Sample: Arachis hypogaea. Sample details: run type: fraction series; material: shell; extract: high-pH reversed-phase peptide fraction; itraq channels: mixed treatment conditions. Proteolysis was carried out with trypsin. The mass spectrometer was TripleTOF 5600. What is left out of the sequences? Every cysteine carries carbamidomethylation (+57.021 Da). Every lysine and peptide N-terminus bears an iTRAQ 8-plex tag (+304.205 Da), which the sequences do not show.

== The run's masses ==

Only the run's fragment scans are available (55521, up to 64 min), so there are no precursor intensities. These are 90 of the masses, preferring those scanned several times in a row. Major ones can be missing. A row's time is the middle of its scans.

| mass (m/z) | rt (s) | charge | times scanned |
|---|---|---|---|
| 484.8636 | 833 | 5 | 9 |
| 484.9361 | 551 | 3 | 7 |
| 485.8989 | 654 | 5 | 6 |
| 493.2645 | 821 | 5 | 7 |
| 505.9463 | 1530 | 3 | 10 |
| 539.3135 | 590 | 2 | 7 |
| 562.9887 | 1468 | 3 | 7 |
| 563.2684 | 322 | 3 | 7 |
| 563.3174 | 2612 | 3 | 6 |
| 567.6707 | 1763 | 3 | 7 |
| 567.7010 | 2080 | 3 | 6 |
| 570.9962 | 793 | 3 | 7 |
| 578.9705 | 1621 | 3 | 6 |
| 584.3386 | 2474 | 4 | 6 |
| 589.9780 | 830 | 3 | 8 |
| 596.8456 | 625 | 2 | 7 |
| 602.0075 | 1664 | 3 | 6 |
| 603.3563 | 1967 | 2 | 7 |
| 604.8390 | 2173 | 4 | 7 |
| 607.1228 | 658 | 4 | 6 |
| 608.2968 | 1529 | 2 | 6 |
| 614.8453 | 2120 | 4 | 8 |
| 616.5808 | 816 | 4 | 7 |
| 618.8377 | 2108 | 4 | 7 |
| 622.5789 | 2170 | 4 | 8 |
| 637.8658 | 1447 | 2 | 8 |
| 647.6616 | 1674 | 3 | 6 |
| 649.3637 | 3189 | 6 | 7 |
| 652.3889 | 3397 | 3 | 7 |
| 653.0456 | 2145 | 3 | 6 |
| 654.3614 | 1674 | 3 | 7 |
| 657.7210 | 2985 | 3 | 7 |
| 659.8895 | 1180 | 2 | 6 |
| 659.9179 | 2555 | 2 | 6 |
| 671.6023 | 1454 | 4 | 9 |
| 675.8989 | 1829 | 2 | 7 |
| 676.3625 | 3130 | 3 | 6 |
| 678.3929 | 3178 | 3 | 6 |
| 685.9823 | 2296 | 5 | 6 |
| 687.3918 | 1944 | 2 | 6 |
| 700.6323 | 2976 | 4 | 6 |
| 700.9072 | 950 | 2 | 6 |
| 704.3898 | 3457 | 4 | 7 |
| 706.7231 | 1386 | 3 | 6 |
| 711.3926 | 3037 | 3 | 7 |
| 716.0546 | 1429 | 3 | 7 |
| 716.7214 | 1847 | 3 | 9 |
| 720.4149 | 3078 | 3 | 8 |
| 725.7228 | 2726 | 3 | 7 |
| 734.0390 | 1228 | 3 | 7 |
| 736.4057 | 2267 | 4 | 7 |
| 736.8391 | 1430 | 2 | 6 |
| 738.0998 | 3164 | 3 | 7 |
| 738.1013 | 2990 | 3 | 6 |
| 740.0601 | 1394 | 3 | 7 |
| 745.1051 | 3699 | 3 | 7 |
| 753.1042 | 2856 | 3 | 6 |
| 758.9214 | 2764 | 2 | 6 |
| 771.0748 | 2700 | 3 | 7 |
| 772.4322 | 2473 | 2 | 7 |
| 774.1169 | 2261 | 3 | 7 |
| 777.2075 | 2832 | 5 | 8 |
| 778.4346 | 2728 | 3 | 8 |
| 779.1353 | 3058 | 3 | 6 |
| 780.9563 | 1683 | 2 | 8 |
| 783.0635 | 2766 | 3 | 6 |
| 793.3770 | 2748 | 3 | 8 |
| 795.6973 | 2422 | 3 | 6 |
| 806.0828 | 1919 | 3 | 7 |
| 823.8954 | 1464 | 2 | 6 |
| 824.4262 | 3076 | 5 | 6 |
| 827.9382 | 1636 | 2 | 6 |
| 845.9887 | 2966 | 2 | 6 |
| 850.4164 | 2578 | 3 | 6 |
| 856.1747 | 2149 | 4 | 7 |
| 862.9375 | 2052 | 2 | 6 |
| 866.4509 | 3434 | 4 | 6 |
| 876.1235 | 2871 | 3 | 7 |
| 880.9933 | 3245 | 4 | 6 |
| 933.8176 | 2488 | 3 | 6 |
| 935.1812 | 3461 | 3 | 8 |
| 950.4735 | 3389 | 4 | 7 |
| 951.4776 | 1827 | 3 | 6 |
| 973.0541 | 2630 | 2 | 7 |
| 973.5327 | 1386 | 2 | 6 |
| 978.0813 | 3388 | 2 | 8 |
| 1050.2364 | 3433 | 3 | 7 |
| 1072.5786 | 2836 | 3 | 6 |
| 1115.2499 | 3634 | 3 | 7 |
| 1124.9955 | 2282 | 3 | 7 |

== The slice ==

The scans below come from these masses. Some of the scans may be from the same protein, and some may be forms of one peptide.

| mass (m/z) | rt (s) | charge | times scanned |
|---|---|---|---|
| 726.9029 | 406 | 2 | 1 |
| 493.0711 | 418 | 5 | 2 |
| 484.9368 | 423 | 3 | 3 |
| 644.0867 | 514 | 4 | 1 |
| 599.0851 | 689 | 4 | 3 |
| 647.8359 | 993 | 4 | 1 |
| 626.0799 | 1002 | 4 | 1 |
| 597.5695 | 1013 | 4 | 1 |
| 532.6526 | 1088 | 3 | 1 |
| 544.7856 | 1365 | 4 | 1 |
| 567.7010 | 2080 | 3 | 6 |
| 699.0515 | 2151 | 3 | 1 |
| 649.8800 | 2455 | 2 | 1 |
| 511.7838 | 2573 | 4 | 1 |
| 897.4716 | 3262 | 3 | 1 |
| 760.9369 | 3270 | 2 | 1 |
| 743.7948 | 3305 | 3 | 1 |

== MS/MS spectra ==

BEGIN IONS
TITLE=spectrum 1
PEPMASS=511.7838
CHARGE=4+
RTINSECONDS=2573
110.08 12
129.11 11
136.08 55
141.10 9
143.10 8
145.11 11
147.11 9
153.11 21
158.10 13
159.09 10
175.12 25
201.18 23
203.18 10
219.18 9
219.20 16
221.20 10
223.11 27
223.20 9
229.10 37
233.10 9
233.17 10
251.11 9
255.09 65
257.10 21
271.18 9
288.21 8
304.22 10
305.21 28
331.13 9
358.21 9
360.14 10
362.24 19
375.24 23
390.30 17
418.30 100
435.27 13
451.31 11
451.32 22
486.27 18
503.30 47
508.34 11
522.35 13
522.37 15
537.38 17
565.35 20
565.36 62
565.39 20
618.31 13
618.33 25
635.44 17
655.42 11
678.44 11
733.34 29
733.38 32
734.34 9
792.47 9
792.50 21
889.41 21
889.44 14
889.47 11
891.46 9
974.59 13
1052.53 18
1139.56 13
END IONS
What each peak is: 175.12 y(1) +R; 375.24 y(3) +SL; 503.30 y(4) +Q; 618.33 y(5) +D; 733.34 y(6) +D; 889.44 y(8) +GV; 1139.56 y(10) +SY; 418.30 b(1) +L; 565.36 b(2) +F; 678.44 b(3) +I; 792.50 b(5) +GG; 158.10 y(1)-NH3; 271.18 y(2)-NH3; 358.21 y(3)-NH3; 486.27 y(4)-NH3; 618.31 y(11)-NH3++; 974.59 b(7)-H2O; 390.30 a(1); 537.38 a(2); 331.13 int DQS; 305.21 tag ion
Candidates:
#1 LFIGGLSYGVDDQSLR | 99%
From: RRM domain-containing protein (Ahy_A04g021461, A0A445DKG9)

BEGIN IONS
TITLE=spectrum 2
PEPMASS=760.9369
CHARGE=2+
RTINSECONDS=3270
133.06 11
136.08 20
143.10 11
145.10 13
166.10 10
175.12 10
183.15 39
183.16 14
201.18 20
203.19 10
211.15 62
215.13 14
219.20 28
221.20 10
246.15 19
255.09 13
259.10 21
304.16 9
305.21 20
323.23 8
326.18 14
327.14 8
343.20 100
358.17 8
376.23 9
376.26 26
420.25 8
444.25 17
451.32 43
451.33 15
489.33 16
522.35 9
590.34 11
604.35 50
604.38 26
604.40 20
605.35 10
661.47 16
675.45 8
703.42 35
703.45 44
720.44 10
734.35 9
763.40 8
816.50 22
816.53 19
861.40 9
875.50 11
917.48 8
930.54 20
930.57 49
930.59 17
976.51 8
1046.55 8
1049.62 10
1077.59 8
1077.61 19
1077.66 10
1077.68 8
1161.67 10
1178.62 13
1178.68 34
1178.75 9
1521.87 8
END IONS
What each peak is: 133.06 y(1) +N; 246.15 y(2) +L; 343.20 y(3) +P; 444.25 y(4) +T; 376.26 b(1) +A; 489.33 b(2) +L; 604.35 b(3) +D; 703.42 b(4) +V; 816.53 b(5) +L; 930.57 b(6) +N; 1077.61 b(7) +F; 1178.68 b(8) +T; 326.18 y(3)-NH3; 1161.67 b(8)-NH3; 675.45 a(4)
Candidates:
#1 ALDVLNFTPLN | 95%
From: Polyadenylate-binding protein (Ahy_B10g103251, A0A444X3D0)

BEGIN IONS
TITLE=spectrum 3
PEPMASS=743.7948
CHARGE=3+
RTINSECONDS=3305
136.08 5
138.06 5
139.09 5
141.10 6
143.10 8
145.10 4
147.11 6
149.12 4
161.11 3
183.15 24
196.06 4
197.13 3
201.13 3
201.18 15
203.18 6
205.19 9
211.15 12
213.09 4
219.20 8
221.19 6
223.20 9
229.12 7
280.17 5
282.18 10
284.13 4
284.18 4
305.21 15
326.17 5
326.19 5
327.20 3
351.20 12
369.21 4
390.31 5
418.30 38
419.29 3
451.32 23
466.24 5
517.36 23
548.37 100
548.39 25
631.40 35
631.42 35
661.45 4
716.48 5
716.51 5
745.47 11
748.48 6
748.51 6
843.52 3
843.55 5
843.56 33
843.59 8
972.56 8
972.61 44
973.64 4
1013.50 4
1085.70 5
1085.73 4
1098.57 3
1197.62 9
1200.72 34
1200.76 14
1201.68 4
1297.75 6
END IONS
What each peak is: 451.32 y(1) +K; 548.37 y(2) +P; 661.45 y(3) +L; 748.48 y(4) +S; 418.30 b(1) +I; 517.36 b(2) +V; 631.40 b(3) +N; 843.56 b(5) +LV; 972.61 b(6) +E; 1085.70 b(7) +I; 1200.72 b(8) +D; 1297.75 b(9) +P; 390.31 a(1); 326.17 int IDP; 327.20 int VNL; 369.21 int PLAS; 305.21 tag ion
Candidates:
#1 IVNLVEIDPLASLPK | 99%
From: U2A'/phosphoprotein 32 family A C-terminal domain-containing protein (Ahy_B04g072614, A0A444ZNK7)

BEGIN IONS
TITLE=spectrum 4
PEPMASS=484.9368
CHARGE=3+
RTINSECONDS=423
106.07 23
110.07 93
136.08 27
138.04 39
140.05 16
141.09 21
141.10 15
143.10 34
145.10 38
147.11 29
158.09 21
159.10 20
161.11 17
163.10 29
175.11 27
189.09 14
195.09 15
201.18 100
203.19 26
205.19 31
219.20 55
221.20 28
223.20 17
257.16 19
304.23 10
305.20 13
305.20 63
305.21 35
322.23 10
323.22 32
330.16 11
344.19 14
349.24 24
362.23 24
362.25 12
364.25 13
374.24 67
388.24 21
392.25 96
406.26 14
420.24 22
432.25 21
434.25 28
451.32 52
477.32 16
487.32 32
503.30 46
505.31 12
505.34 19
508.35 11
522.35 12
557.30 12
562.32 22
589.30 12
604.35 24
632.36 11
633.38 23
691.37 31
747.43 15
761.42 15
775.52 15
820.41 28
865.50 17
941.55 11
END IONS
What each peak is: 432.25 y(4); 503.30 y(5) +A; 604.35 y(6) +T; 691.37 y(7) +S; 820.41 y(8) +E; 392.25 b(1) +S; 505.34 b(2) +I; 633.38 b(3) +Q; 158.09 y(1)-NH3; 257.16 y(2)-NH3; 344.19 y(3)-NH3; 487.32 b(2)-H2O; 364.25 a(1); 477.32 a(2); 305.21 tag ion
Candidates:
#1 SIQESTAASVR | 99%
From: K Homology domain-containing protein (Ahy_A01g001571, A0A445ENZ8)

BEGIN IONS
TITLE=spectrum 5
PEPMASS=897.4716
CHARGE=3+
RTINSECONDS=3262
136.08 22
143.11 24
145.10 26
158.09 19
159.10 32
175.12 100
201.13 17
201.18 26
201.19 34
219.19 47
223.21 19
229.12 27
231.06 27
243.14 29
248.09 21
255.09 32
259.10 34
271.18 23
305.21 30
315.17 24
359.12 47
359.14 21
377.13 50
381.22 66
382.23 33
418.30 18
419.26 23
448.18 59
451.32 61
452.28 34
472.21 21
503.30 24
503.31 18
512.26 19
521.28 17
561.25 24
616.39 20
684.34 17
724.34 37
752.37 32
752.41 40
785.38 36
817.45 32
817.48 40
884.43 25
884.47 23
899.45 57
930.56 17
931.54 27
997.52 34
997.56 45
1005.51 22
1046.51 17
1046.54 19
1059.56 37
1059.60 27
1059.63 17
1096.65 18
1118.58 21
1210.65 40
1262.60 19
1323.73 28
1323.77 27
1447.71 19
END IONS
What each peak is: 175.12 y(1) +R; 503.30 y(4) +SQI; 817.45 y(7) +SNL; 1059.60 y(9) +EL; 452.28 b(1) +F; 899.45 b(5); 1046.51 b(6) +F; 1262.60 b(8) +SE; 158.09 y(1)-NH3; 271.18 y(2)-NH3; 305.21 tag ion
Candidates:
#1 FGNEFFSEQGALELSNLSQIR | 90%
From: 30S ribosomal protein (Ahy_A05g023251, A0A445D325)

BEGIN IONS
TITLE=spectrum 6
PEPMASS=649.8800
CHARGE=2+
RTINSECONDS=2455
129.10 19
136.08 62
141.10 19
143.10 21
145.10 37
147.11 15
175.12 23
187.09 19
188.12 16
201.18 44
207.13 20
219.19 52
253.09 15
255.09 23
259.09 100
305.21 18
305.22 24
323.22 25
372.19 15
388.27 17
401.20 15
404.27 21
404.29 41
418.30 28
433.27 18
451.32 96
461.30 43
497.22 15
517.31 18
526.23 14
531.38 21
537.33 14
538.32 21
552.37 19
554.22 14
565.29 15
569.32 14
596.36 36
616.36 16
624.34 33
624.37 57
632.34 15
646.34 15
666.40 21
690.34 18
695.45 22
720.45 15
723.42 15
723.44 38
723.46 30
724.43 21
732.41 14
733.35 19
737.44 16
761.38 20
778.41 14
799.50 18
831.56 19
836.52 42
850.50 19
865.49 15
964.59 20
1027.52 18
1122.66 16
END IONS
What each peak is: nothing assigned
Candidates: none found

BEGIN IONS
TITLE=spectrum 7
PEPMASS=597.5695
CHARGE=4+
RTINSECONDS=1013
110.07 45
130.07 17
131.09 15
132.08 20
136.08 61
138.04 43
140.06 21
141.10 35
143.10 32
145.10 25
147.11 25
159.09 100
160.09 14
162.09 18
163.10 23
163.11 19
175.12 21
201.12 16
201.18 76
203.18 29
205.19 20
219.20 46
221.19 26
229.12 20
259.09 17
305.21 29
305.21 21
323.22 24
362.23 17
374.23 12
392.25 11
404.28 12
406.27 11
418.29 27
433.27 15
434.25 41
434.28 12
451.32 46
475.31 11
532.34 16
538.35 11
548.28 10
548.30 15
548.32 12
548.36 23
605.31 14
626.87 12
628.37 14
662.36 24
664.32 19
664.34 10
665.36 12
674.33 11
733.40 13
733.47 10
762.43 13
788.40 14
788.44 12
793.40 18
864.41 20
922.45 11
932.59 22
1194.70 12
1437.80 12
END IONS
What each peak is: 451.32 y(1) +K; 548.36 y(2) +P; 932.59 y(5) +EVR; 1194.70 y(7) +YV; 1437.80 y(9) +WG; 433.27 b(1) +Q; 548.30 b(2) +D; 605.31 b(3) +G; 674.33 b(4)-H2O; 136.08 imm. Y; 159.09 imm. W; 305.21 tag ion
Candidates:
#1 QDGSEEWGYVEVRPK | 65%
#2 none of these | 35%
From: Carboxypeptidase (Ahy_A03g016980, A0A445E4U9), if the peptide is right

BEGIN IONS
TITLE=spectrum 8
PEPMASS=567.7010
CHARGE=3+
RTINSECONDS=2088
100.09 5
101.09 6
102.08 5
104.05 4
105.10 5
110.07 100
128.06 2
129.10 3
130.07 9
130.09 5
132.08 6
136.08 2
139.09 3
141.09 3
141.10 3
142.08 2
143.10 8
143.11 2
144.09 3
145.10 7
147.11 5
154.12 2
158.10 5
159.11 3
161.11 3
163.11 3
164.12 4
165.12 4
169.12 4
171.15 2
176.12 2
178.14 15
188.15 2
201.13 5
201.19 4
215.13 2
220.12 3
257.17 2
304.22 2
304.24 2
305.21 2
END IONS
What each peak is: nothing assigned
Candidates: unassigned

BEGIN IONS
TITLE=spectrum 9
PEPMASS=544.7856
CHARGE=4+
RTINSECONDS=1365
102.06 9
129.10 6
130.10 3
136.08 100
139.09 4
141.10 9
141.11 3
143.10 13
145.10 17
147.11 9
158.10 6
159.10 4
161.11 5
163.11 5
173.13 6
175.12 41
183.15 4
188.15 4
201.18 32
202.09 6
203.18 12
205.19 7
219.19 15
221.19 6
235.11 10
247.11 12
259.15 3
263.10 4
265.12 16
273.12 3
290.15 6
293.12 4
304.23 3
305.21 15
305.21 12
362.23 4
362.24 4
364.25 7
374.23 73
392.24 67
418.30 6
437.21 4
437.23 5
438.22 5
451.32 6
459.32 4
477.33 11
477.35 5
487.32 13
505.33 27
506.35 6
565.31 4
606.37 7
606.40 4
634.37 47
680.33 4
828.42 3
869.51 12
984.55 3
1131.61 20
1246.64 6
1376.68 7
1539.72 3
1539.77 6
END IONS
What each peak is: nothing assigned
Candidates: no peptide assigned

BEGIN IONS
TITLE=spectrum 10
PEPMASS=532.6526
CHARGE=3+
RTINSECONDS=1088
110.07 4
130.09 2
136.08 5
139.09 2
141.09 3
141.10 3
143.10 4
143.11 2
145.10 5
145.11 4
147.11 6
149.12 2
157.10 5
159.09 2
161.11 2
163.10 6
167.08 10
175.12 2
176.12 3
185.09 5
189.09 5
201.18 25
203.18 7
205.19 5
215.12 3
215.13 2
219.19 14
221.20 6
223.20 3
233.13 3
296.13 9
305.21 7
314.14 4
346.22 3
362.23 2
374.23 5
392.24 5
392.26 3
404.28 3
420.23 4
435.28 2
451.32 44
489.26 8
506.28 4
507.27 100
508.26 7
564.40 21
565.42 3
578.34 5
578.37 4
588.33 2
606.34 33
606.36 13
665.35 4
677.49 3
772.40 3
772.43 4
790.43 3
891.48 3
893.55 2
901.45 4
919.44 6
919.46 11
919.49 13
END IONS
What each peak is: 451.32 y(1) +K; 564.40 y(2) +L; 677.49 y(3) +L; 893.55 y(5) +SE; 392.24 b(1) +S; 507.27 b(2) +D; 606.34 b(3) +V; 790.43 b(5) +PS; 919.46 b(6) +E; 489.26 b(2)-H2O; 588.33 b(3)-H2O; 772.40 b(5)-H2O; 901.45 b(6)-H2O; 578.34 a(3); 305.21 tag ion
Candidates:
#1 SDVPSELLK | 99%
From: YTH domain-containing protein (Ahy_A03g011861, A0A445DS24)

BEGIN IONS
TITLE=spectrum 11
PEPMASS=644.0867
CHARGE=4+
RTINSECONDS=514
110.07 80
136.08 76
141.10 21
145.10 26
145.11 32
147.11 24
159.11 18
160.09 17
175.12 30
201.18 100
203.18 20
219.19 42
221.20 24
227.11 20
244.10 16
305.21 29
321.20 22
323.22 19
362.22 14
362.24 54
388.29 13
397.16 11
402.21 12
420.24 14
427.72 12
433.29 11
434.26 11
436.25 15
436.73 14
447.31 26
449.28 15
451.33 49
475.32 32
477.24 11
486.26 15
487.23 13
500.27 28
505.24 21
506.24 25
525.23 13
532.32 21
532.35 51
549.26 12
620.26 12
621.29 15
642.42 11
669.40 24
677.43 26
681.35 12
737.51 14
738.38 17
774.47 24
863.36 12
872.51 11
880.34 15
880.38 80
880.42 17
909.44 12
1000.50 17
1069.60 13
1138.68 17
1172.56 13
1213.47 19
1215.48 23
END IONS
What each peak is: 175.12 y(1) +R; 505.24 y(4) +ENS; 620.26 y(5) +D; 880.38 y(7) +PY; 738.38 y(9)++ +YK; 475.32 b(2) +GI; 669.40 b(4) +GH; 500.27 b(7)++ +SDQ; 487.23 y(4)-H2O; 863.36 y(7)-NH3; 110.07 imm. H; 136.08 imm. Y
Candidates:
#1 GIGHSDQVYKPYDENSR | 99%
From: Alpha/beta hydrolase fold-3 domain-containing protein (Ahy_B10g102421, A0A444X1S9)

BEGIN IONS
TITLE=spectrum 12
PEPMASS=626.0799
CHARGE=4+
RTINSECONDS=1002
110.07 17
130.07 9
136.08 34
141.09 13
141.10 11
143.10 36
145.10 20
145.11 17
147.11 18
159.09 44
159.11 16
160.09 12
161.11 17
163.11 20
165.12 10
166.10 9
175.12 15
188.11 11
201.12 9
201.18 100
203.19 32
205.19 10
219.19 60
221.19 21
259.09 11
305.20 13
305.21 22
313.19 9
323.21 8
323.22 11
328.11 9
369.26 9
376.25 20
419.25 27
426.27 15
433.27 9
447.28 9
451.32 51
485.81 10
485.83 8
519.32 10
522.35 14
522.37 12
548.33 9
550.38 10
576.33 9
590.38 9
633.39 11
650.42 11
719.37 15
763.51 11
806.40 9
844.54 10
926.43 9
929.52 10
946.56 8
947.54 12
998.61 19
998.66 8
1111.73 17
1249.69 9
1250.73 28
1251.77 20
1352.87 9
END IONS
What each peak is: 451.32 y(1) +K; 419.25 b(1) +N; 719.37 b(4) +QDG; 806.40 b(5) +S; 519.32 a(2); 136.08 imm. Y; 159.09 imm. W; 305.21 tag ion
Candidates:
#1 NQDGSEEWGYVEVRPK | 30%
#2 none of these | 70%
From: Carboxypeptidase (Ahy_A03g016980, A0A445E4U9), if the peptide is right

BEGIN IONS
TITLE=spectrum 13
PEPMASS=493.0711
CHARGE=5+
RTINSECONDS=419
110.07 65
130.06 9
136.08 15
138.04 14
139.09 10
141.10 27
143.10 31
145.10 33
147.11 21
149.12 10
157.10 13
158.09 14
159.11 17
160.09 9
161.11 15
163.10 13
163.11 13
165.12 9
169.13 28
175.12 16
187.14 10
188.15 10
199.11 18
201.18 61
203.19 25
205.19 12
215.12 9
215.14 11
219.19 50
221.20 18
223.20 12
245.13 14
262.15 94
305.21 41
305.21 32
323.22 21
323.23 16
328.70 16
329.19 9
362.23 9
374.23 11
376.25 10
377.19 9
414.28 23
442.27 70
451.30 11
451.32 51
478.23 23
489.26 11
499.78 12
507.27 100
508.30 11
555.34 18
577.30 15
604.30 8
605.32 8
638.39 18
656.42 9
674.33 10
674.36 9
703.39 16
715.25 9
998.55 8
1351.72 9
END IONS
What each peak is: 175.12 y(1) +R; 262.15 y(2) +S; 478.23 y(4) +TN(deam); 577.30 y(5) +V; 674.33 y(6) +P; 442.27 b(1) +H; 328.70 b(3)++ +IT; 998.55 b(6) +LDN; 499.78 b(6)++; 158.09 y(1)-NH3; 245.13 y(2)-NH3; 638.39 b(3)-H2O; 414.28 a(1); 110.07 imm. H; 305.21 tag ion
Candidates:
#1 HITLDNNENKPVTN(deam)SR | 99%
From: YTH domain-containing protein (Ahy_A03g011861, A0A445DS24)

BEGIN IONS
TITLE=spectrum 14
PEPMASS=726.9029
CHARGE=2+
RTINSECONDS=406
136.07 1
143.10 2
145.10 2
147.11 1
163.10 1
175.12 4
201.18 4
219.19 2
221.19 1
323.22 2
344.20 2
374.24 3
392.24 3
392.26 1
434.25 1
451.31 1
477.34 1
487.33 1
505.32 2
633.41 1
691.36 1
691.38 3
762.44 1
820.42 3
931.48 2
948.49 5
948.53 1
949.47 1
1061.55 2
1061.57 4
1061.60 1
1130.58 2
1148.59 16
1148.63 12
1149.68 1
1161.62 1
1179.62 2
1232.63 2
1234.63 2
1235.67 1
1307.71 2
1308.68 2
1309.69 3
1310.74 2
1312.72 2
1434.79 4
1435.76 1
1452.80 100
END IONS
The same neutral mass as scan 4, in a different charge state and at about the same time. Shared peaks include scan 4's b(1), y(7) and y(8).
What each peak is: 175.12 y(1) +R; 691.38 y(7); 820.42 y(8) +E; 948.49 y(9) +Q; 1061.55 y(10) +I; 392.24 b(1) +S; 505.32 b(2) +I; 762.44 b(4) +QE; 1179.62 b(9); 344.20 y(3)-NH3; 487.33 b(2)-H2O; 1161.62 b(9)-H2O; 477.34 a(2); 1452.80 prec
Candidates:
#1 SIQESTAASVR | 90%
From: K Homology domain-containing protein (Ahy_A01g001571, A0A445ENZ8)

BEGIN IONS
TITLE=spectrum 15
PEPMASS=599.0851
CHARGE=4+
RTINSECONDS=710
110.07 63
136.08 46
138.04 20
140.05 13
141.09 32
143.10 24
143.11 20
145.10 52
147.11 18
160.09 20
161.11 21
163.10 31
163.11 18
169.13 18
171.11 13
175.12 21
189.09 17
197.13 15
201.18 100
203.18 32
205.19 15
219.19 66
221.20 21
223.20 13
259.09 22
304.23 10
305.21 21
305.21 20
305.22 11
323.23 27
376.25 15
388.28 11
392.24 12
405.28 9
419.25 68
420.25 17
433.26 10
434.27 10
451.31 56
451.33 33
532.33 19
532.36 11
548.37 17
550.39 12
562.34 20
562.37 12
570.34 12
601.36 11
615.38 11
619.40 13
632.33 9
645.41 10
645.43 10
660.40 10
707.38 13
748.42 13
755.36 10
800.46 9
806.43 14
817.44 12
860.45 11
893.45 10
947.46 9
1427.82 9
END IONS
What each peak is: 451.31 y(1) +K; 1427.82 y(7); 419.25 b(1) +N; 532.33 b(2) +L; 748.42 b(4) +SE; 601.36 b(3)-H2O; 817.44 b(5)-H2O; 305.21 tag ion
Candidates:
#1 NLSESMSDDNLKK | 80%
#2 none of these | 20%
From: a variant or close relative of Polyadenylate-binding protein (Ahy_B10g103251, A0A444X3D0), if the peptide is right

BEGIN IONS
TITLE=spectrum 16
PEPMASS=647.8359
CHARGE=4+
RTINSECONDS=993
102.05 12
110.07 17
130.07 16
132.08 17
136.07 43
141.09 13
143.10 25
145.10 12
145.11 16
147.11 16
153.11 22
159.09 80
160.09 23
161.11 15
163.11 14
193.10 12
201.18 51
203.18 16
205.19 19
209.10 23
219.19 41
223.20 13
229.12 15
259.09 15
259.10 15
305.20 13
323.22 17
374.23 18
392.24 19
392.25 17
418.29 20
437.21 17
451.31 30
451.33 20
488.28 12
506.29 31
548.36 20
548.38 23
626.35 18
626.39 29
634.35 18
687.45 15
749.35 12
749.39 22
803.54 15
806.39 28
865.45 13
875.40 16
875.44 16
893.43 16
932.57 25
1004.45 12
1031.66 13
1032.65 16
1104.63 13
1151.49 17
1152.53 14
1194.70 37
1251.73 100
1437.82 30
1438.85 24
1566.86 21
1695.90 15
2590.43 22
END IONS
What each peak is: 548.38 y(2) +PK; 803.54 y(4) +VR; 932.57 y(5) +E; 1031.66 y(6) +V; 1194.70 y(7) +Y; 1251.73 y(8) +G; 1437.82 y(9) +W; 1566.86 y(10) +E; 1695.90 y(11) +E; 392.25 b(1) +S; 506.29 b(2) +N; 634.35 b(3) +Q; 806.39 b(5) +DG; 893.43 b(6) +S; 687.45 y(3)-NH3; 488.28 b(2)-H2O; 1004.45 b(7)-H2O; 102.05 imm. E; 136.07 imm. Y; 159.09 imm. W; 1032.65 y(6) isotope
Candidates:
#1 SNQDGSEEWGYVEVRPK | 99%
From: Carboxypeptidase (Ahy_A03g016980, A0A445E4U9)

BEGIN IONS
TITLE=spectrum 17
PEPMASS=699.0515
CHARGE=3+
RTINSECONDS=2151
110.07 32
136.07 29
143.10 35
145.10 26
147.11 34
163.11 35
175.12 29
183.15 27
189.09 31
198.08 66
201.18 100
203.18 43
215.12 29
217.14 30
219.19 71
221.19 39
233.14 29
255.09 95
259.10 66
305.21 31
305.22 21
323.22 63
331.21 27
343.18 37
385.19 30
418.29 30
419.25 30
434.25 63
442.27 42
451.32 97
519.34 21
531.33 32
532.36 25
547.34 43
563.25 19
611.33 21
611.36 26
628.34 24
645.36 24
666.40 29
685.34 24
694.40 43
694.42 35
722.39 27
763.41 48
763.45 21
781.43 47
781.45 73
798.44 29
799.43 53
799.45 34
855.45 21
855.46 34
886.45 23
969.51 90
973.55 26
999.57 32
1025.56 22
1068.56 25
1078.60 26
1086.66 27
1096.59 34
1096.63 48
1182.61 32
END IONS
What each peak is: 451.32 y(1) +K; 799.43 y(4) +TSC; 434.25 b(1) +E; 547.34 b(2) +L; 694.40 b(3) +F; 781.43 b(4) +S; 1025.56 b(6) +PF; 519.34 a(2); 666.40 a(3); 305.21 tag ion
Candidates:
#1 ELFSPFGTITSCK | 99%
From: Polyadenylate-binding protein (Ahy_B10g103251, A0A444X3D0)

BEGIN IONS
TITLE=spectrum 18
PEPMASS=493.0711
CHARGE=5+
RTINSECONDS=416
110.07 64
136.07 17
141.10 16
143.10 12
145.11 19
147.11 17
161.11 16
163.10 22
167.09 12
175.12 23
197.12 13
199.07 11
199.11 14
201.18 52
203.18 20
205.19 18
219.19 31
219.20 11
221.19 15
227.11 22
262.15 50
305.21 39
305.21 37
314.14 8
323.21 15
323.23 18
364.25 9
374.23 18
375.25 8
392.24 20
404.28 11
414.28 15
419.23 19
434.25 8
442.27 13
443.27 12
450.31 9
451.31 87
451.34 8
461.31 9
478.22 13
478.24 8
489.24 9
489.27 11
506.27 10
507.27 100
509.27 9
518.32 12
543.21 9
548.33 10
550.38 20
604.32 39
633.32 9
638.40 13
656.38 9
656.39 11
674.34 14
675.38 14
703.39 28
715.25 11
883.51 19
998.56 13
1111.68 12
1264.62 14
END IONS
The same precursor as scan 13 and at about the same time. The peaks in common include that scan's b(1), b(6), y(1), y(2), y(4) and y(6).
What each peak is: 175.12 y(1) +R; 262.15 y(2) +S; 478.22 y(4) +TN(deam); 674.34 y(6) +PV; 675.38 y(9)++ +ENK; 442.27 b(1) +H; 656.39 b(3) +IT; 998.56 b(6) +LDN; 638.40 b(3)-H2O; 414.28 a(1); 110.07 imm. H; 305.21 tag ion
Candidates:
#1 HITLDNNENKPVTN(deam)SR | 98%
From: YTH domain-containing protein (Ahy_A03g011861, A0A445DS24)

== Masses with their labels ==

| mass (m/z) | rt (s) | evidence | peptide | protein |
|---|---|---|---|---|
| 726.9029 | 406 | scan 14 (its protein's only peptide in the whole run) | SIQESTAASVR | K Homology domain-containing protein (A0A445ENZ8) (rests on one peptide) |
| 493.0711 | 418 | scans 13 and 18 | HITLDNNENKPVTN(deam)SR | YTH domain-containing protein (A0A445DS24) |
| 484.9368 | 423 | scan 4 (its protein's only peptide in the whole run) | SIQESTAASVR | K Homology domain-containing protein (A0A445ENZ8) (rests on one peptide) |
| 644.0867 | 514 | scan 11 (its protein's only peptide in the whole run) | GIGHSDQVYKPYDENSR | Alpha/beta hydrolase fold-3 domain-containing protein (A0A444X1S9) (rests on one peptide) |
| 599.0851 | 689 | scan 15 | NLSESMSDDNLKK (uncertain) | a variant or close relative of Polyadenylate-binding protein (A0A444X3D0), if the peptide is right |
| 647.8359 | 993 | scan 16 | SNQDGSEEWGYVEVRPK | Carboxypeptidase (A0A445E4U9) |
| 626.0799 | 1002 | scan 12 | NQDGSEEWGYVEVRPK (only a guess) | Carboxypeptidase (A0A445E4U9), if the peptide is right |
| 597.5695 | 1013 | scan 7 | QDGSEEWGYVEVRPK (uncertain) | Carboxypeptidase (A0A445E4U9), if the peptide is right |
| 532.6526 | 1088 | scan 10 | SDVPSELLK | YTH domain-containing protein (A0A445DS24) |
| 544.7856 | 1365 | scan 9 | unknown | - |
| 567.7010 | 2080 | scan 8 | unknown | - |
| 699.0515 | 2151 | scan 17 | ELFSPFGTITSCK | Polyadenylate-binding protein (A0A444X3D0) |
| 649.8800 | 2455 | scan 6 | unknown | - |
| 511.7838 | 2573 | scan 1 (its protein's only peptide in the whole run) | LFIGGLSYGVDDQSLR | RRM domain-containing protein (A0A445DKG9) (rests on one peptide) |
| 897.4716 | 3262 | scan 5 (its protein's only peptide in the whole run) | FGNEFFSEQGALELSNLSQIR | 30S ribosomal protein (A0A445D325) (rests on one peptide) |
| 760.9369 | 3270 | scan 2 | ALDVLNFTPLN | Polyadenylate-binding protein (A0A444X3D0) |
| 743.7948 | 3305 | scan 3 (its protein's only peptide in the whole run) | IVNLVEIDPLASLPK | U2A'/phosphoprotein 32 family A C-terminal domain-containing protein (A0A444ZNK7) (rests on one peptide) |

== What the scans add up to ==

- Scans 2 and 17: 2 peptides of Polyadenylate-binding protein (Ahy_B10g103251, A0A444X3D0). These scans cover residues 88-98 and 331-343 of its 652 residues. Scan 15 may belong here too.
- Scans 10, 13 and 18: 2 peptides of YTH domain-containing protein (Ahy_A03g011861, A0A445DS24). These scans cover residues 653-668 and 750-758 of its 806 residues.